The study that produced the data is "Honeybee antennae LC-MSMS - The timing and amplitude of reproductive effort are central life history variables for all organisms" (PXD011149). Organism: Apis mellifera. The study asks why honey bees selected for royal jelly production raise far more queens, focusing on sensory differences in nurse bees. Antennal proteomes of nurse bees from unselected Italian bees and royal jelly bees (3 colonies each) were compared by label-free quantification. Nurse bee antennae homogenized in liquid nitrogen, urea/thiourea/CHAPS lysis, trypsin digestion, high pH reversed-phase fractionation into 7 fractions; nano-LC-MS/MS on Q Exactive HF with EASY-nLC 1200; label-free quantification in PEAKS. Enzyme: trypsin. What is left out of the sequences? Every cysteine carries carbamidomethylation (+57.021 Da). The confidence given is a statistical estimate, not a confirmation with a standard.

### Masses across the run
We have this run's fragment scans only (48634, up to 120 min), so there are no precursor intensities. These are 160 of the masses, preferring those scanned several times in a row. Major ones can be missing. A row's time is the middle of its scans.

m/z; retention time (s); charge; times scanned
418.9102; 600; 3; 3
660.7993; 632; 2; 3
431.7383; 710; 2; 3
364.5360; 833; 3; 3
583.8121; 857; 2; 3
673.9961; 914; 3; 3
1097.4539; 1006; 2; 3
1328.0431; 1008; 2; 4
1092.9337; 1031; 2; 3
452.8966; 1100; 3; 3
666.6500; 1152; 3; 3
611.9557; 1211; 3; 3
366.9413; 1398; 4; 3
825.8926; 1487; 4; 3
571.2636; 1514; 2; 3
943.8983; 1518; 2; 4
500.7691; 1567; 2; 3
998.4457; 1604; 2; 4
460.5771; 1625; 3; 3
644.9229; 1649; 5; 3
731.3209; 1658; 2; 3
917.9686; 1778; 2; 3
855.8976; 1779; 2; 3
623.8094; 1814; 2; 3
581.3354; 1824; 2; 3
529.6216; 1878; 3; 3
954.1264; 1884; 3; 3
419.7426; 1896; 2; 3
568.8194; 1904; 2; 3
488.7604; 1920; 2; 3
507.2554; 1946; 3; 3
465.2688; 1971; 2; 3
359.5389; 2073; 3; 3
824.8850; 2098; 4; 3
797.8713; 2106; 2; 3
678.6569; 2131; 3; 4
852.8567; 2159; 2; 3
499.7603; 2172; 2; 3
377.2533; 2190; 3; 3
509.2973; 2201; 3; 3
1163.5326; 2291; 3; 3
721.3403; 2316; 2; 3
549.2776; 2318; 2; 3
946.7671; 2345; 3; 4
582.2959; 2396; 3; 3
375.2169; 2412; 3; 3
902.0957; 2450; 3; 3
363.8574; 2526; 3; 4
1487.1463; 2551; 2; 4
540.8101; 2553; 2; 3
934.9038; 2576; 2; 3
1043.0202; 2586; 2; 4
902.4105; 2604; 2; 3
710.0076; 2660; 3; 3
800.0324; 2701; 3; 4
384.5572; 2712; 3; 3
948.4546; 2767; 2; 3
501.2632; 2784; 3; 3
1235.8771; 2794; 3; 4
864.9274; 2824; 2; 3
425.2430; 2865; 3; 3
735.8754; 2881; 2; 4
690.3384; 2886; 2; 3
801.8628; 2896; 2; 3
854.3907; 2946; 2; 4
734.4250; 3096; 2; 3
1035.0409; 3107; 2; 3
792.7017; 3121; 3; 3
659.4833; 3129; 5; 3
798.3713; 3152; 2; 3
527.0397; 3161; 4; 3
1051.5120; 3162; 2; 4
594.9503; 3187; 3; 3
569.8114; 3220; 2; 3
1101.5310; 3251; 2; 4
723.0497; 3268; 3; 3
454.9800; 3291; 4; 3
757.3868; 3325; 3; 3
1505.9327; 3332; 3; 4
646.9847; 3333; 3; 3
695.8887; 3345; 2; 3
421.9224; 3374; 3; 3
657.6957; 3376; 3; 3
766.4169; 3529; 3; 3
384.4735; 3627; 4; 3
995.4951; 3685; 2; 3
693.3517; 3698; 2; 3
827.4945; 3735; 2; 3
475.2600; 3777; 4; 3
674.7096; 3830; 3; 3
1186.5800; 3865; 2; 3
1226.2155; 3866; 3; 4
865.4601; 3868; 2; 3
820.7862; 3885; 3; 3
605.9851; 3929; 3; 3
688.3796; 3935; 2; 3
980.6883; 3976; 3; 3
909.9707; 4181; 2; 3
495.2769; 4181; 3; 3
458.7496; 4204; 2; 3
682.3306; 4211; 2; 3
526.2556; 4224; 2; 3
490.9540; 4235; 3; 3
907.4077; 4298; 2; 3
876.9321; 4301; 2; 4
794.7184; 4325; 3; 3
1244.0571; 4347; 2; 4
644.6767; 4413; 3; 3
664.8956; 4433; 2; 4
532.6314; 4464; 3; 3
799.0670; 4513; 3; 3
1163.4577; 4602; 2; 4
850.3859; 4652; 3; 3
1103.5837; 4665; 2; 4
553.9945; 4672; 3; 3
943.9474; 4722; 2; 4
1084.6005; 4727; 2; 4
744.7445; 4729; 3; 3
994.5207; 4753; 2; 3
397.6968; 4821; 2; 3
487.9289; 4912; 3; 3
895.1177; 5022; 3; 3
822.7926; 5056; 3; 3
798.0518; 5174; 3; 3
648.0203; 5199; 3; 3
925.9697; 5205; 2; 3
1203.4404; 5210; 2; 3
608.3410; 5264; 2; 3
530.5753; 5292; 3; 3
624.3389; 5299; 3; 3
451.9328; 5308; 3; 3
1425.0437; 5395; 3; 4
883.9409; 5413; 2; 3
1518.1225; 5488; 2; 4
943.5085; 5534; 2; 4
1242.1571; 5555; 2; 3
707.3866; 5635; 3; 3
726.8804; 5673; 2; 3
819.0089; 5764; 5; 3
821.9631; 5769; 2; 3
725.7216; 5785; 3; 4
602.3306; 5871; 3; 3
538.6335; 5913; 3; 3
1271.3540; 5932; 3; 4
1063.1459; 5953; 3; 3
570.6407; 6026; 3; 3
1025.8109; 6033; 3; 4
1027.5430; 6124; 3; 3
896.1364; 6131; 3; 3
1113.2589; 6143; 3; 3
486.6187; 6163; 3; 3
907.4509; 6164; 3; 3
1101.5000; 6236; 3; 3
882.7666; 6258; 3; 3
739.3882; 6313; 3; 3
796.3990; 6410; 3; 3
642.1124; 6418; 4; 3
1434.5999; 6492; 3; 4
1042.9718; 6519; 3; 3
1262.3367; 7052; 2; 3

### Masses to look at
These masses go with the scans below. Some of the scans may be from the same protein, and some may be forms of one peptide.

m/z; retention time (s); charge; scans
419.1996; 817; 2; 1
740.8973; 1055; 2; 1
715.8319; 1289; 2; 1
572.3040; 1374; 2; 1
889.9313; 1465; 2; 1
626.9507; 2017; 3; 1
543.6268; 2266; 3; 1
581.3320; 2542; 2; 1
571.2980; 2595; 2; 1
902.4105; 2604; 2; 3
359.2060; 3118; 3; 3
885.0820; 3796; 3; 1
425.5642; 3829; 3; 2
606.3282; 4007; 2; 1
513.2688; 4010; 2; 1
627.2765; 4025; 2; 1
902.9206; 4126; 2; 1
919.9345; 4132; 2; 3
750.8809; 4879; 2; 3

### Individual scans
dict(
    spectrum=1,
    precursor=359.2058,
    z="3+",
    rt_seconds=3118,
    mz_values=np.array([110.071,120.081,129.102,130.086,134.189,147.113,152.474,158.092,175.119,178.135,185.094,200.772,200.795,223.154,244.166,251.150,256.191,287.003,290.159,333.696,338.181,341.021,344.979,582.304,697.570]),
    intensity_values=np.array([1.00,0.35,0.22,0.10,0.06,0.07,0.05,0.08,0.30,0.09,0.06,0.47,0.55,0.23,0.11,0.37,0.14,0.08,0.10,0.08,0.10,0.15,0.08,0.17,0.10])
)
Peak identities:
147.113 → y(1)
244.166 → y(2)
251.150 → b(2)
338.181 → b(3)
582.304 → b(5)
129.102 → y(1)-H2O
130.086 → y(1)-NH3
223.154 → a(2)
185.094 → internal SP
110.071 → immonium H
120.081 → immonium F
Sequences that fit:
1. HISPFHLPK	0.75
2. other	0.25
Protein: Alpha-tocopherol transfer protein isoform X1 (107964020, A0A7M7R6C3), if the peptide is right

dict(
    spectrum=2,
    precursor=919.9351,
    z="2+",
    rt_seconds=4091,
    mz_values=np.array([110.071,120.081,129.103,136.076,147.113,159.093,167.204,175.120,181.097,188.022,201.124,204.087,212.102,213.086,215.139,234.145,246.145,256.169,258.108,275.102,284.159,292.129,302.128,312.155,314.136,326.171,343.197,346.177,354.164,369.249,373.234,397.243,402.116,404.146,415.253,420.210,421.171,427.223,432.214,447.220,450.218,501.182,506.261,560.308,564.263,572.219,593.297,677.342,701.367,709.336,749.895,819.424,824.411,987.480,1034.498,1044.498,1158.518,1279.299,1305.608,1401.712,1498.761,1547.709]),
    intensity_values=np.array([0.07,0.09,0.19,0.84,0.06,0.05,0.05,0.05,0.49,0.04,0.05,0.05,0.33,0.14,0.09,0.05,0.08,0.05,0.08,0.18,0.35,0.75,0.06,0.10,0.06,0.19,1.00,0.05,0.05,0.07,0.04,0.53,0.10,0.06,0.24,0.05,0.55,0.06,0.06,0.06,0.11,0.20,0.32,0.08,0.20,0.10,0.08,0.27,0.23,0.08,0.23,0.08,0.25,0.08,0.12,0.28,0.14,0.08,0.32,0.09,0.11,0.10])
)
Peak identities:
147.113 → y(1)
234.145 → y(2)
450.218 → y(4)
564.263 → y(5)
677.342 → y(6)
824.411 → y(7)
987.480 → y(8)
1044.498 → y(9)
1305.608 → y(11)
292.129 → b(2)
421.171 → b(3)
129.103 → y(1)-H2O
432.214 → y(4)-H2O
275.102 → b(2)-NH3
404.146 → b(3)-NH3
120.081 → immonium F
136.076 → immonium Y
Sequences that fit:
1. YQEIFNGYFLNSESK	0.99
Protein: Tetraspanin (406108, A0A7M7GNX2)

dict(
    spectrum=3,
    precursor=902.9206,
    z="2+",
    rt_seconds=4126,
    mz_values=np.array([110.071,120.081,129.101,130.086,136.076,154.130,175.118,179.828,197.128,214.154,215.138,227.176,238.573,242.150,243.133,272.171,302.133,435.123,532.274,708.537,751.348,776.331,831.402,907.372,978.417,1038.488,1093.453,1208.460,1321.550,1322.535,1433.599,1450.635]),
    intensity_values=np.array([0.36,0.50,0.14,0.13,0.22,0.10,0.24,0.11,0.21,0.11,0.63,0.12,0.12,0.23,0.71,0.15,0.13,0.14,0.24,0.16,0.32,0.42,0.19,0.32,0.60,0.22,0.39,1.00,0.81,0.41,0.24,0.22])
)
Peak identities:
175.118 → y(1)
532.274 → y(4)
776.331 → y(6)
907.372 → y(7)
978.417 → y(8)
1093.453 → y(9)
1208.460 → y(10)
1321.550 → y(11)
243.133 → b(2)
215.138 → a(2)
214.154 → internal IQ-CO
227.176 → internal LI
242.150 → internal IQ
Sequences that fit:
1. ELIQLDDAMEDDELR	0.99
Protein: GPN-loop GTPase 3 (552648, A0A7M7GNM9)

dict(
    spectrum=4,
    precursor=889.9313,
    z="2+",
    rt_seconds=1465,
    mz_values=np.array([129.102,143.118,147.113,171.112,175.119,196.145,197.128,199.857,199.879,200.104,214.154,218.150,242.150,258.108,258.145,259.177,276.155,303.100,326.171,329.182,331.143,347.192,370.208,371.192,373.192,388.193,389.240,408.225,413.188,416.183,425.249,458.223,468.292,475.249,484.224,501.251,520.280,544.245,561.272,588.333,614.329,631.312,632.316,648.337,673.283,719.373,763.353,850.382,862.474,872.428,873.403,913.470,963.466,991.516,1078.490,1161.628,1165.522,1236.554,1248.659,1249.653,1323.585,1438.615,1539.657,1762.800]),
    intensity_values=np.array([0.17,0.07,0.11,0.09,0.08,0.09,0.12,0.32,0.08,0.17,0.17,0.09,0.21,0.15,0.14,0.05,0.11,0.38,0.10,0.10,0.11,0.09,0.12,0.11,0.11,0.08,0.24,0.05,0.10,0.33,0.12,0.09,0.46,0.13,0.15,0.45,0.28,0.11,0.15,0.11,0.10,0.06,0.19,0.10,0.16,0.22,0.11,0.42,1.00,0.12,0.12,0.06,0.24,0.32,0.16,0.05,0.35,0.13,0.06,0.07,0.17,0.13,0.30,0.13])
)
Peak identities:
175.119 → y(1)
468.292 → y(4)
862.474 → y(8)
991.516 → y(9)
1161.628 → y(11)
1248.659 → y(12)
258.145 → internal SGI
1249.653 → y(12) 13C
Sequences that fit:
1. GNTEESGIEPPAEPPVR	0.90
Protein: Chromodomain-helicase-DNA-binding protein Mi-2 homolog isoform X1 (552031, A0A7M7IIL5)
Probable co-eluting peptide: QLTDSASDISMAGQNSR (2+), giving b(2) 242.150, b(4) 458.223, y(5) 561.272, y(7) 763.353, y(8) 850.382, y(9) 963.466, y(10) 1078.490, y(11) 1165.522, y(12) 1236.554, y(13) 1323.585, y(14) 1438.615

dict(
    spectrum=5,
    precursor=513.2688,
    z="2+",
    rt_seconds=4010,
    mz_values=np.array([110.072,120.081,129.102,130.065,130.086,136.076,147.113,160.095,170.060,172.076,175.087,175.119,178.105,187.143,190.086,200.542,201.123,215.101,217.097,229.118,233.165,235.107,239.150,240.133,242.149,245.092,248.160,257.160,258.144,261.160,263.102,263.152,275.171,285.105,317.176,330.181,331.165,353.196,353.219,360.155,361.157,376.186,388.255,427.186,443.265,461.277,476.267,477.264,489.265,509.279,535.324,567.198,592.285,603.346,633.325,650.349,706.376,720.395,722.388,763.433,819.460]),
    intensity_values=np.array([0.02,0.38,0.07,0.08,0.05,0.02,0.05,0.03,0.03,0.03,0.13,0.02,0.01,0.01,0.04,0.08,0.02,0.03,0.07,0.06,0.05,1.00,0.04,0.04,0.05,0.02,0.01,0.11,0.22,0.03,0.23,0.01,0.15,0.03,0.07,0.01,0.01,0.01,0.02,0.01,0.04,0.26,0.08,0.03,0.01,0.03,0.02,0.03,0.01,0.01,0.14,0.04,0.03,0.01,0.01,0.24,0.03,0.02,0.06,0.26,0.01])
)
Peak identities:
147.113 → y(1)
275.171 → y(2)
388.255 → y(3)
535.324 → y(4)
650.349 → y(5)
763.433 → y(6)
263.102 → b(2)
376.186 → b(3)
129.102 → y(1)-H2O
130.086 → y(1)-NH3
257.160 → y(2)-H2O
258.144 → y(2)-NH3
633.325 → y(5)-NH3
245.092 → b(2)-H2O
235.107 → a(2)
201.123 → internal ID-CO
229.118 → internal ID
233.165 → internal FI-CO
242.149 → internal IQ
261.160 → internal FI
120.081 → immonium F
Sequences that fit:
1. DFIDFIQK	0.99
Protein: Tetraspanin (406108, A0A7M7GNX2)

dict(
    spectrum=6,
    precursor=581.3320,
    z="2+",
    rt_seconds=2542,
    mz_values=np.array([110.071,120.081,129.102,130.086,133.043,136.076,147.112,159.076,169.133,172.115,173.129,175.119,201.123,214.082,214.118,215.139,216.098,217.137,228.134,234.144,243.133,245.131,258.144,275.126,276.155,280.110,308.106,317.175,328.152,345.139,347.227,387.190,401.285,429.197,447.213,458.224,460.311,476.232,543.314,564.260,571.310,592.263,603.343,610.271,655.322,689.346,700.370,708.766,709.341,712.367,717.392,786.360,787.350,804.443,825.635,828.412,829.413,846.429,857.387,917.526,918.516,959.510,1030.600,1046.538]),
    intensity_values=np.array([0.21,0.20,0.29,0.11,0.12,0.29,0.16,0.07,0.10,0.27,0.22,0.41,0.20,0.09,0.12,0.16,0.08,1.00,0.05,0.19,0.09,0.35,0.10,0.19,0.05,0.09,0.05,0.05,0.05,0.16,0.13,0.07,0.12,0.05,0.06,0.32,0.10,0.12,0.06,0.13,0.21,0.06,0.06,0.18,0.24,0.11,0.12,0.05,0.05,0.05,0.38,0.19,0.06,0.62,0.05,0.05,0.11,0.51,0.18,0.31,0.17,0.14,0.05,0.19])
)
Peak identities:
147.112 → y(1)
234.144 → y(2)
347.227 → y(3)
460.311 → y(4)
804.443 → y(7)
917.526 → y(8)
1030.600 → y(9)
245.131 → b(2)
129.102 → y(1)-H2O
130.086 → y(1)-NH3
217.137 → a(2)
345.139 → internal SQE
458.224 → internal ISQE
Sequences that fit:
1. MLISQELISK	0.99
Protein: Surfeit locus protein 4 homolog (552234, A0A7M7RBK1)

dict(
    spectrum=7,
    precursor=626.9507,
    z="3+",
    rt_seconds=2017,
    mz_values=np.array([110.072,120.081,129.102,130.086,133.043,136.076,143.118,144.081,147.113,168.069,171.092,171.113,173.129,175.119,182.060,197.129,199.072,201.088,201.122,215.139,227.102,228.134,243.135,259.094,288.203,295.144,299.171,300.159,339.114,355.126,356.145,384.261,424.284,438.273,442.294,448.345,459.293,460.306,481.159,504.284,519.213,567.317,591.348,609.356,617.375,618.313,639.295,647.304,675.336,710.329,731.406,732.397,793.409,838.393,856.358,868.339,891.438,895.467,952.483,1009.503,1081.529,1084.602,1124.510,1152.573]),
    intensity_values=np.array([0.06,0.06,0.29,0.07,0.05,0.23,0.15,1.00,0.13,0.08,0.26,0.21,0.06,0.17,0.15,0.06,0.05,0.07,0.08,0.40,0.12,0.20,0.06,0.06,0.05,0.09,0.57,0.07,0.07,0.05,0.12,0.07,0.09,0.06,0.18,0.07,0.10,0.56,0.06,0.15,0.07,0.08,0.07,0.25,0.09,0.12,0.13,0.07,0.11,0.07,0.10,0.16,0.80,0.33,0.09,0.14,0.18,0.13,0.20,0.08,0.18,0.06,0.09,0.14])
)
Peak identities:
175.119 → y(1)
732.397 → y(6)
895.467 → y(7)
110.072 → immonium H
133.043 → immonium C(cam)
136.076 → immonium Y
Sequences that fit:
1. SNCLDDAAHYSEIIDR	0.50
2. LGLGFDDDDTPNVEDEK	0.10
3. other	0.40
More than one sequence is compatible with the scan.
Protein: Tetratricopeptide repeat protein 28 isoform X1 (LOC413955, A0A7M7R948), if the peptide is right

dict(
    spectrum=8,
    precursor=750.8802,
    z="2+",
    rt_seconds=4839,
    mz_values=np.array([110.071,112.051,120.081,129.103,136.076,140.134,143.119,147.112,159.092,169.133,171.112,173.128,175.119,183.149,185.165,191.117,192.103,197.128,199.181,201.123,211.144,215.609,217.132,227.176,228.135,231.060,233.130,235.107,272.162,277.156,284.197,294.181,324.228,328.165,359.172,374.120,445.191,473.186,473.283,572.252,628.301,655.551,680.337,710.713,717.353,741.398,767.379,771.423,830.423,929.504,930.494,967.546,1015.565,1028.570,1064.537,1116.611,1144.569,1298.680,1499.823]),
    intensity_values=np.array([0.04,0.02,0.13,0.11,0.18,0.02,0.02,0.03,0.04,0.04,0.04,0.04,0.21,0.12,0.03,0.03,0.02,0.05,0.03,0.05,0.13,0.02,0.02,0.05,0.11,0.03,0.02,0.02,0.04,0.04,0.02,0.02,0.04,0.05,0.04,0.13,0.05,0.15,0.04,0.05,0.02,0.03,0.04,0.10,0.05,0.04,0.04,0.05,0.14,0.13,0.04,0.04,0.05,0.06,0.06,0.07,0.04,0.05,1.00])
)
Peak identities:
175.119 → y(1)
473.283 → y(4)
717.353 → y(6)
929.504 → y(8)
1028.570 → y(9)
374.120 → b(3)
473.186 → b(4)
572.252 → b(5)
445.191 → a(4)
Sequences that fit:
1. [Acetyl]-TDDVVVLEDAVQR	0.99
Protein: Eukaryotic translation initiation factor 3 subunit D (409550, A0A7M7GRD1)

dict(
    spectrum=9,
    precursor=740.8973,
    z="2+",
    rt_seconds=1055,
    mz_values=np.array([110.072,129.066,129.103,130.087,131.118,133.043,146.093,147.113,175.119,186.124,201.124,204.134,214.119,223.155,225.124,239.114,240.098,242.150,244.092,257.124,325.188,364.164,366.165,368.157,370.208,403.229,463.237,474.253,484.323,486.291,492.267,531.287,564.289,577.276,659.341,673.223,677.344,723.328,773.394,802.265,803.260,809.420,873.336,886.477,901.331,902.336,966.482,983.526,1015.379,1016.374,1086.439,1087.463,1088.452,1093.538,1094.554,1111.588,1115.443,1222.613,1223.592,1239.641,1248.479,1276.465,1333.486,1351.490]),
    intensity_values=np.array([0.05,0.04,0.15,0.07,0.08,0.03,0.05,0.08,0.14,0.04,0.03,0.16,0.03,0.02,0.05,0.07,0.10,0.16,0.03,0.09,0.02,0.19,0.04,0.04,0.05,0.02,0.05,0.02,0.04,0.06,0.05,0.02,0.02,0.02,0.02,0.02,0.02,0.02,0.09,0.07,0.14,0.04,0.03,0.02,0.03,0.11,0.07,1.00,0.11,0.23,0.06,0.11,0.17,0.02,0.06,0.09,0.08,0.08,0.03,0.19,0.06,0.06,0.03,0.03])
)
Peak identities:
175.119 → y(1)
403.229 → y(3)
531.287 → y(4)
659.341 → y(5)
773.394 → y(6)
886.477 → y(7)
983.526 → y(8)
492.267 → y(8)^2
1111.588 → y(9)
1239.641 → y(10)
242.150 → b(2)
370.208 → b(3)
1094.554 → y(9)-NH3
1222.613 → y(10)-NH3
225.124 → b(2)-NH3
257.124 → internal QQ
325.188 → internal PLN
Sequences that fit:
1. LQQQPLNQQIDR	0.99
Protein: Endocuticle structural glycoprotein ABD-4 isoform X2 (726995, A0A7M7MSW1)

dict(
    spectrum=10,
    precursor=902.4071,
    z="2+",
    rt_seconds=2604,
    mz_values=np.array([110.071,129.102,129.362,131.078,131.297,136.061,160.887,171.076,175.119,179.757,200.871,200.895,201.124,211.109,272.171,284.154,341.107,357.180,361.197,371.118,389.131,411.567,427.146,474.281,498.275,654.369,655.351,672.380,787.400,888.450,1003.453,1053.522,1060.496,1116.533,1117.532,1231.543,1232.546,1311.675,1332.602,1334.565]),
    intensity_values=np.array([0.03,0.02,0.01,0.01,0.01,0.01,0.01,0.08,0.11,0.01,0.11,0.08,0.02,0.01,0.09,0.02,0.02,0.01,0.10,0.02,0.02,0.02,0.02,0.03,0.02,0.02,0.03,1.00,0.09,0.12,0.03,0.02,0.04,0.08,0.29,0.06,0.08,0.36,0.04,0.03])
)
Peak identities:
175.119 → y(1)
361.197 → y(2)
474.281 → y(3)
672.380 → y(5)
787.400 → y(6)
888.450 → y(7)
1060.496 → y(9)
1117.532 → y(10)
1232.546 → y(11)
357.180 → b(4)
654.369 → y(5)-H2O
655.351 → y(5)-NH3
389.131 → internal GN[Deamidated]TD
Sequences that fit:
1. ADIGNTDGGN[Deamidated]TDPTLWR	0.95
Protein: 18S rRNA aminocarboxypropyltransferase (LOC409232, A0A7M7IGX4)

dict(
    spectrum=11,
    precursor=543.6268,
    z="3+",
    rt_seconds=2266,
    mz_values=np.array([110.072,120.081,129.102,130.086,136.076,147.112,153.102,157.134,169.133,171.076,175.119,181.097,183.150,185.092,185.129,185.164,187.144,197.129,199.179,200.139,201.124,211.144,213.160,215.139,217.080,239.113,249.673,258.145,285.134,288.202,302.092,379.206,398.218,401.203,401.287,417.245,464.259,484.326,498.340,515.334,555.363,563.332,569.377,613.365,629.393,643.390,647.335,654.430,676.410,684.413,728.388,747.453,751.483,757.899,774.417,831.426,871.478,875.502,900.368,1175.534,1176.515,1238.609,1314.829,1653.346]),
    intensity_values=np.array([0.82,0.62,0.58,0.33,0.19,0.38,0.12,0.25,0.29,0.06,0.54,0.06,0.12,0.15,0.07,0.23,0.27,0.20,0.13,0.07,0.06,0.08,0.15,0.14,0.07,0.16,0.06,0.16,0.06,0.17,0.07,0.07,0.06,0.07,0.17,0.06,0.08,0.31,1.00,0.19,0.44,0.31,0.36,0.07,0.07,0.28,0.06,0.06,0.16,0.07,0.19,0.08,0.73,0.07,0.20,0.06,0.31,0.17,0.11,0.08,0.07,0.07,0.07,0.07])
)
Peak identities:
175.119 → y(1)
288.202 → y(2)
401.287 → y(3)
498.340 → y(4)
249.673 → y(4)^2
613.365 → y(5)
728.388 → y(6)
398.218 → b(3)
110.072 → immonium H
120.081 → immonium F
Sequences that fit:
1. IFHTVTTTDDPIIR	0.99
Protein: Eukaryotic translation initiation factor 3 subunit D (409550, A0A7M7GRD1)

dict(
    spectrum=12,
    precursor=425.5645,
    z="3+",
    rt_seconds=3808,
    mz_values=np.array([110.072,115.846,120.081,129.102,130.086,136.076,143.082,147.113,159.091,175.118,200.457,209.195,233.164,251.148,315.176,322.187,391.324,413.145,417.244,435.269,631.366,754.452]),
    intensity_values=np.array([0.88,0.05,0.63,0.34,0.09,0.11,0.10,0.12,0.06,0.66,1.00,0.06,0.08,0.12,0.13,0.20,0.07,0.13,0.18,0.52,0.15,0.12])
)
Peak identities: none
Sequences that fit: no peptide assigned

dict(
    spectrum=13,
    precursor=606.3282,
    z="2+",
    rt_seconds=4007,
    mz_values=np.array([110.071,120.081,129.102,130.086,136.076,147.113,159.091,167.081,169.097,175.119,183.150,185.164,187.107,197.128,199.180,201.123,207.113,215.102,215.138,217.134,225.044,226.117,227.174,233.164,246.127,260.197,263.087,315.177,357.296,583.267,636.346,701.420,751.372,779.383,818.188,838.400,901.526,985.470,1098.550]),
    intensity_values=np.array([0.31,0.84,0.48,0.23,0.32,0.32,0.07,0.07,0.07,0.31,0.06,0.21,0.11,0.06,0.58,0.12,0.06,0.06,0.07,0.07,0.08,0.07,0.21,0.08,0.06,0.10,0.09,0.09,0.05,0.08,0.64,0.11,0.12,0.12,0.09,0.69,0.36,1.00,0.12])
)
Peak identities:
175.119 → y(1)
636.346 → y(5)
751.372 → y(6)
838.400 → y(7)
985.470 → y(8)
1098.550 → y(9)
227.174 → b(2)
199.180 → a(2)
120.081 → immonium F
Sequences that fit:
1. ILFSDLNSFR	0.90
Protein: TBC1 domain family member 15 (552379, A0A7M7IEZ9)

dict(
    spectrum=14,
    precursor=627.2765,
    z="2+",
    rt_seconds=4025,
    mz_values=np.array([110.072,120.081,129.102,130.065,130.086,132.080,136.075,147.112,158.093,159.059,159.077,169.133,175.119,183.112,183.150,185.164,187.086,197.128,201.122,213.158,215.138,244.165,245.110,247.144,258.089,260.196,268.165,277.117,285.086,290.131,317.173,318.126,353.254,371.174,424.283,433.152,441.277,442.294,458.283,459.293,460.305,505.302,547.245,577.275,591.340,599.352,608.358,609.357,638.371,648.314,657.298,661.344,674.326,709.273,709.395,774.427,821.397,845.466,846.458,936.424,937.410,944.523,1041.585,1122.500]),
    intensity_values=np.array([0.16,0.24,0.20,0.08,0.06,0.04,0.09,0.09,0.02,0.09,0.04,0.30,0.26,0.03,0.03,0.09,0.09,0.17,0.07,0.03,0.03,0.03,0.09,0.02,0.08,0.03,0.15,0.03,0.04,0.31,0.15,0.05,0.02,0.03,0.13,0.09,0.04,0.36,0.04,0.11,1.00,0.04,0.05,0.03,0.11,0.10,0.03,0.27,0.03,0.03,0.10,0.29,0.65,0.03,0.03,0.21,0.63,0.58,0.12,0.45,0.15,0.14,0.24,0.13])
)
Peak identities:
175.119 → y(1)
577.275 → y(4)
674.326 → y(5)
821.397 → y(6)
936.424 → y(7)
1122.500 → y(8)
318.126 → b(2)
433.152 → b(3)
158.093 → y(1)-NH3
657.298 → y(5)-NH3
290.131 → a(2)
371.174 → internal PCI
120.081 → immonium F
Sequences that fit:
1. MWDFPCIER	0.99
Protein: Organic cation transporter protein-like (LOC113219370, A0A7M7MVT9)

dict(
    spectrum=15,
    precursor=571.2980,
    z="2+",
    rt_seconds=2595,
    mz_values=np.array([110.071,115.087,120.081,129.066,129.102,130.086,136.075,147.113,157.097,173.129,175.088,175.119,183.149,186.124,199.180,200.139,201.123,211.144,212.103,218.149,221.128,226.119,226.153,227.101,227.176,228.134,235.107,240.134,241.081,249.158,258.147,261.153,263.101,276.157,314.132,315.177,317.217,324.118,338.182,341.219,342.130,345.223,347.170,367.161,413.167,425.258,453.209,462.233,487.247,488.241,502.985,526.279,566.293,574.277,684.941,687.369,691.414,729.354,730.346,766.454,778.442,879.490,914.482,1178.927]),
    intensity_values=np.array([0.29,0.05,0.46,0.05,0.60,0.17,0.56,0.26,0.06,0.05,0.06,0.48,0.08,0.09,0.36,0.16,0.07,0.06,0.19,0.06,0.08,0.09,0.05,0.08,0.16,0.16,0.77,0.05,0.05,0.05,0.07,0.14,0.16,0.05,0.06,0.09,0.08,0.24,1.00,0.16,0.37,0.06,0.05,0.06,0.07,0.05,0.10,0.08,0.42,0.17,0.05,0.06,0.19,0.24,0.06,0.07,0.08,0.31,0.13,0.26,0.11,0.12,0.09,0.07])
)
Peak identities:
147.113 → y(1)
218.149 → y(2)
317.217 → y(3)
691.414 → y(7)
778.442 → y(8)
879.490 → y(9)
263.101 → b(2)
129.102 → y(1)-H2O
130.086 → y(1)-NH3
200.139 → y(2)-H2O
201.123 → y(2)-NH3
235.107 → a(2)
120.081 → immonium F
Sequences that fit:
1. DFTSGAFVVAK	0.99
Protein: 18S rRNA aminocarboxypropyltransferase (LOC409232, A0A7M7IGX4)

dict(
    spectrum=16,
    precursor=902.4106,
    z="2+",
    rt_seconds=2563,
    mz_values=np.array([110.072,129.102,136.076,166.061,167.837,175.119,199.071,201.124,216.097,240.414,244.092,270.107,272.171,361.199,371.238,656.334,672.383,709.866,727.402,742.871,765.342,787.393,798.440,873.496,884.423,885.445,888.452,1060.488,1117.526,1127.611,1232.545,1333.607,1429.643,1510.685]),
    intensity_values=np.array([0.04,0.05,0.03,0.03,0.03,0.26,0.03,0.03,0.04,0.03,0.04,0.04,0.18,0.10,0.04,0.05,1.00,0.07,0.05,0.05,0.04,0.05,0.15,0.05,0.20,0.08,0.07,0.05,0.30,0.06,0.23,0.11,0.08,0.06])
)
The same precursor as scan 10. Recurring here: scan 10's y(1), y(2), y(5), y(7), y(9), y(10) and y(11).
Peak identities:
175.119 → y(1)
361.199 → y(2)
672.383 → y(5)
888.452 → y(7)
1060.488 → y(9)
1117.526 → y(10)
1232.545 → y(11)
1333.607 → y(12)
1429.643 → y(13)-H2O
216.097 → internal NT
Sequences that fit:
1. ADIGNTDGGN[Deamidated]TDPTLWR	0.95
Protein: 18S rRNA aminocarboxypropyltransferase (LOC409232, A0A7M7IGX4)

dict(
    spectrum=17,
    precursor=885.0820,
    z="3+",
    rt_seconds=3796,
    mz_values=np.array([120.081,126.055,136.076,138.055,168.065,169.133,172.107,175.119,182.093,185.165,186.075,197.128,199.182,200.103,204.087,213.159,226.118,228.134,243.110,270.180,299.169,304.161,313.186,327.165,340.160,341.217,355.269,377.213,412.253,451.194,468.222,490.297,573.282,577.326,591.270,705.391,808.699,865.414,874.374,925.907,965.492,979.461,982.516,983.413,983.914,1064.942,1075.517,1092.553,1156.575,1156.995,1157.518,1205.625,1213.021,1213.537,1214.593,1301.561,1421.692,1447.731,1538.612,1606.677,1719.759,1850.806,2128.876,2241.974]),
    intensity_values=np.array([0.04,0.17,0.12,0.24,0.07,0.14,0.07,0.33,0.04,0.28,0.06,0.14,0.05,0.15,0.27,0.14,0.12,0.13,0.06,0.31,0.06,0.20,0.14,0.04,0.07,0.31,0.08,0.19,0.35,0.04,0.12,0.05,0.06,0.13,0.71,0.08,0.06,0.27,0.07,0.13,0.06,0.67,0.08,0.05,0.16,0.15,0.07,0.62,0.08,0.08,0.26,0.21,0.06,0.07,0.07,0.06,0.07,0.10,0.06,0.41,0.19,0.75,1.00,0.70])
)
Peak identities:
175.119 → y(1)
304.161 → y(2)
591.270 → y(5)
874.374 → y(8)
1606.677 → y(15)
1719.759 → y(16)
1850.806 → y(17)
925.907 → y(17)^2
983.413 → y(18)^2
2128.876 → y(19)
1064.942 → y(19)^2
2241.974 → y(20)
1156.995 → y(21)^2
213.159 → b(2)
341.217 → b(3)
412.253 → b(4)
1075.517 → b(20)^2
1213.537 → y(11)-H2O
1301.561 → y(12)-NH3
185.165 → a(2)
172.107 → internal QA-CO
200.103 → internal QA
228.134 → internal VQ
299.169 → internal VQA
313.186 → internal QAI
136.076 → immonium Y
Sequences that fit:
1. IVQAIYDMLGACSSNRPADSAEER	0.99
Protein: Neuronal calcium sensor 2 (LOC726283, A0A7M7KZS4)
Probable co-eluting peptide: VGIIGGSGLNNPQNQILNCQSITTR (3+), giving b(3) 270.180, y(3) 377.213, y(4) 490.297, y(5) 577.326, y(7) 865.414, y(8) 979.461, y(10) 1205.625, y(12) 1447.731

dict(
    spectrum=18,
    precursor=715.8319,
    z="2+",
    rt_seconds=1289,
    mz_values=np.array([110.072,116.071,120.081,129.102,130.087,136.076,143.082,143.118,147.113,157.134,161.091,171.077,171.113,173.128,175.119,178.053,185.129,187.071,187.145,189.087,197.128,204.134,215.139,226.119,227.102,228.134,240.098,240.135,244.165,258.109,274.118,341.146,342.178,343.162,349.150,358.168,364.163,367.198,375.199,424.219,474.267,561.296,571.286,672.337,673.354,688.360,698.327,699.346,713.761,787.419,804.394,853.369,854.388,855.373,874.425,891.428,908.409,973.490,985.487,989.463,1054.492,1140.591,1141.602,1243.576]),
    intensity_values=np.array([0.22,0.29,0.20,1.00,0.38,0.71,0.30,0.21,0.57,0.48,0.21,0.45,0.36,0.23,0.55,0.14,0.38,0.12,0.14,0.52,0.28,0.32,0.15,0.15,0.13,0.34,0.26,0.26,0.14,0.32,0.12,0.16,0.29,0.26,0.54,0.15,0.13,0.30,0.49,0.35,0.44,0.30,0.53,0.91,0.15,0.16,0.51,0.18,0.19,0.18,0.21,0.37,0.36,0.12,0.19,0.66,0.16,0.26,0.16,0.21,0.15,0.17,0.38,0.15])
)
Peak identities:
147.113 → y(1)
375.199 → y(3)
474.267 → y(4)
561.296 → y(5)
804.394 → y(7)
891.428 → y(8)
1054.492 → y(9)
189.087 → b(2)
129.102 → y(1)-H2O
130.087 → y(1)-NH3
358.168 → y(3)-NH3
171.077 → b(2)-H2O
258.109 → b(3)-H2O
161.091 → a(2)
136.076 → immonium Y
Sequences that fit:
1. STSTYSGWSVNNK	0.99
Protein: 18S rRNA aminocarboxypropyltransferase (LOC409232, A0A7M7IGX4)

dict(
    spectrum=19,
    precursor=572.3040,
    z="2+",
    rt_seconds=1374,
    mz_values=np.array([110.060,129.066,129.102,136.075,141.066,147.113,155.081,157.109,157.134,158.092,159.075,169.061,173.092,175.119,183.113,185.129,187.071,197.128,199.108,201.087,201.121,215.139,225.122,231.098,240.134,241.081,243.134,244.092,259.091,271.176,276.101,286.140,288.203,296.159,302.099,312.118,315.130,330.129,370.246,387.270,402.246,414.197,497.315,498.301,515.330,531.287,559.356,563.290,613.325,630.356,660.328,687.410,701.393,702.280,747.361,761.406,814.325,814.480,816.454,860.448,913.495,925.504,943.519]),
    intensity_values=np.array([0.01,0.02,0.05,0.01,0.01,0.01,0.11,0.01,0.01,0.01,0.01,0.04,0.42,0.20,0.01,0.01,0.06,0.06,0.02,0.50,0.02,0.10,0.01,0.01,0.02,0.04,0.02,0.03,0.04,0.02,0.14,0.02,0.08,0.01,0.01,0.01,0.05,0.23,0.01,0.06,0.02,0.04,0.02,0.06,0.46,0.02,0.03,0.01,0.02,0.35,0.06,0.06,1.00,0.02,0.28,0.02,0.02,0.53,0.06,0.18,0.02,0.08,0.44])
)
Peak identities:
175.119 → y(1)
288.203 → y(2)
387.270 → y(3)
515.330 → y(4)
630.356 → y(5)
701.393 → y(6)
814.480 → y(7)
943.519 → y(8)
201.087 → b(2)
330.129 → b(3)
157.109 → y(1)-H2O
158.092 → y(1)-NH3
271.176 → y(2)-NH3
370.246 → y(3)-NH3
497.315 → y(4)-H2O
498.301 → y(4)-NH3
613.325 → y(5)-NH3
925.504 → y(8)-H2O
312.118 → b(3)-H2O
173.092 → a(2)
157.134 → internal IA-CO
159.075 → internal AD-CO
185.129 → internal IA
187.071 → internal AD
215.139 → internal EI-CO
225.122 → internal EI-H2O
231.098 → internal EE-CO
241.081 → internal EE-H2O
243.134 → internal EI
244.092 → internal DQ
259.091 → internal EE
315.130 → internal ADQ
414.197 → internal ADQV
Sequences that fit:
1. AEEIADQVIR	0.99
Protein: Surfeit locus protein 4 homolog (552234, A0A7M7RBK1)

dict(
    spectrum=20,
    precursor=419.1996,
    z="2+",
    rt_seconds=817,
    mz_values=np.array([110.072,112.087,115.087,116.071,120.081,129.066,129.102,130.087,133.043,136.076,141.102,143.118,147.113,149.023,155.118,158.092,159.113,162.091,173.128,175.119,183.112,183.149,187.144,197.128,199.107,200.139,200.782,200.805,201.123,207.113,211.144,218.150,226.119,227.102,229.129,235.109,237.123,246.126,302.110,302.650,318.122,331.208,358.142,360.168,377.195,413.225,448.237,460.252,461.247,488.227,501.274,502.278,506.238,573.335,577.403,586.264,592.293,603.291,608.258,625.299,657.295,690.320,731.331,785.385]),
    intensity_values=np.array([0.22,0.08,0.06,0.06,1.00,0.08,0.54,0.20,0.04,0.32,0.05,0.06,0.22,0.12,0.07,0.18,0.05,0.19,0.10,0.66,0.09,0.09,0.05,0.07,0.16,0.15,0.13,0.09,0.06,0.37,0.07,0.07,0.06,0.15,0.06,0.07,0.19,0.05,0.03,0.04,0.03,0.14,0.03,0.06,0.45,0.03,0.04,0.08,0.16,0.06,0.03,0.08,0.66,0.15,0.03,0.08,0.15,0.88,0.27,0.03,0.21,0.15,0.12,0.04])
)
Peak identities:
175.119 → y(1)
377.195 → y(3)
506.238 → y(4)
603.291 → y(5)
690.320 → y(6)
235.109 → b(2)
158.092 → y(1)-NH3
229.129 → y(2)-NH3
360.168 → y(3)-NH3
488.227 → y(4)-H2O
586.264 → y(5)-NH3
207.113 → a(2)
199.107 → internal PE-CO
227.102 → internal PE
358.142 → internal PEM
112.087 → immonium R-NH3
120.081 → immonium F
Sequences that fit:
1. FSPEMAR	0.99
Protein: Uncharacterized protein LOC724498 (724498, A0A7M7GKJ9)

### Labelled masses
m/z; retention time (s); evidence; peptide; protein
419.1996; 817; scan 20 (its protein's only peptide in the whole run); FSPEMAR; Uncharacterized protein LOC724498 (A0A7M7GKJ9) (rests on one peptide)
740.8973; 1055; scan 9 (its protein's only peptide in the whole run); LQQQPLNQQIDR; Endocuticle structural glycoprotein ABD-4 isoform X2 (A0A7M7MSW1) (rests on one peptide)
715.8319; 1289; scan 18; STSTYSGWSVNNK; 18S rRNA aminocarboxypropyltransferase (A0A7M7IGX4)
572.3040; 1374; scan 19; AEEIADQVIR; Surfeit locus protein 4 homolog (A0A7M7RBK1)
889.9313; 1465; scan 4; GNTEESGIEPPAEPPVR; Chromodomain-helicase-DNA-binding protein Mi-2 homolog isoform X1 (A0A7M7IIL5)
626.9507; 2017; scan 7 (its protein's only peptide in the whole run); SNCLDDAAHYSEIIDR (only a guess); Tetratricopeptide repeat protein 28 isoform X1 (A0A7M7R948), if the peptide is right (rests on one peptide)
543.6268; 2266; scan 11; IFHTVTTTDDPIIR; Eukaryotic translation initiation factor 3 subunit D (A0A7M7GRD1)
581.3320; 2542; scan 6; MLISQELISK; Surfeit locus protein 4 homolog (A0A7M7RBK1)
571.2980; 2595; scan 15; DFTSGAFVVAK; 18S rRNA aminocarboxypropyltransferase (A0A7M7IGX4)
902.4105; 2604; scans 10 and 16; ADIGNTDGGN[Deamidated]TDPTLWR; 18S rRNA aminocarboxypropyltransferase (A0A7M7IGX4)
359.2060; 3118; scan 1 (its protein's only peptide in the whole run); HISPFHLPK (uncertain); Alpha-tocopherol transfer protein isoform X1 (A0A7M7R6C3), if the peptide is right (rests on one peptide)
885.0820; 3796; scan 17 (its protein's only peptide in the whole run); IVQAIYDMLGACSSNRPADSAEER; Neuronal calcium sensor 2 (A0A7M7KZS4) (rests on one peptide)
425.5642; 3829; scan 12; unlabelled; -
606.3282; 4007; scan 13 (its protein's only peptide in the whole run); ILFSDLNSFR; TBC1 domain family member 15 (A0A7M7IEZ9) (rests on one peptide)
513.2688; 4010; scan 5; DFIDFIQK; Tetraspanin (A0A7M7GNX2)
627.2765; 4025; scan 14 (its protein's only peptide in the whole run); MWDFPCIER; Organic cation transporter protein-like (A0A7M7MVT9) (rests on one peptide)
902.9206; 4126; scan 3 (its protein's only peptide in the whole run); ELIQLDDAMEDDELR; GPN-loop GTPase 3 (A0A7M7GNM9) (rests on one peptide)
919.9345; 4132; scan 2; YQEIFNGYFLNSESK; Tetraspanin (A0A7M7GNX2)
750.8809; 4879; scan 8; [Acetyl]-TDDVVVLEDAVQR; Eukaryotic translation initiation factor 3 subunit D (A0A7M7GRD1)

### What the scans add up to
- Scans 2 and 5: 2 peptides of Tetraspanin (406108, A0A7M7GNX2). These scans cover residues 119-141 of its 232 residues.
- Scans 6 and 19: 2 peptides of Surfeit locus protein 4 homolog (552234, A0A7M7RBK1). These scans cover residues 1-20 of its 270 residues.
- Scans 8 and 11: 2 peptides of Eukaryotic translation initiation factor 3 subunit D (409550, A0A7M7GRD1). These scans cover residues 2-14 and 239-252 of its 562 residues.
- Scans 10, 15, 16 and 18: 3 peptides of 18S rRNA aminocarboxypropyltransferase (LOC409232, A0A7M7IGX4). These scans cover residues 120-147 and 170-182 of its 682 residues.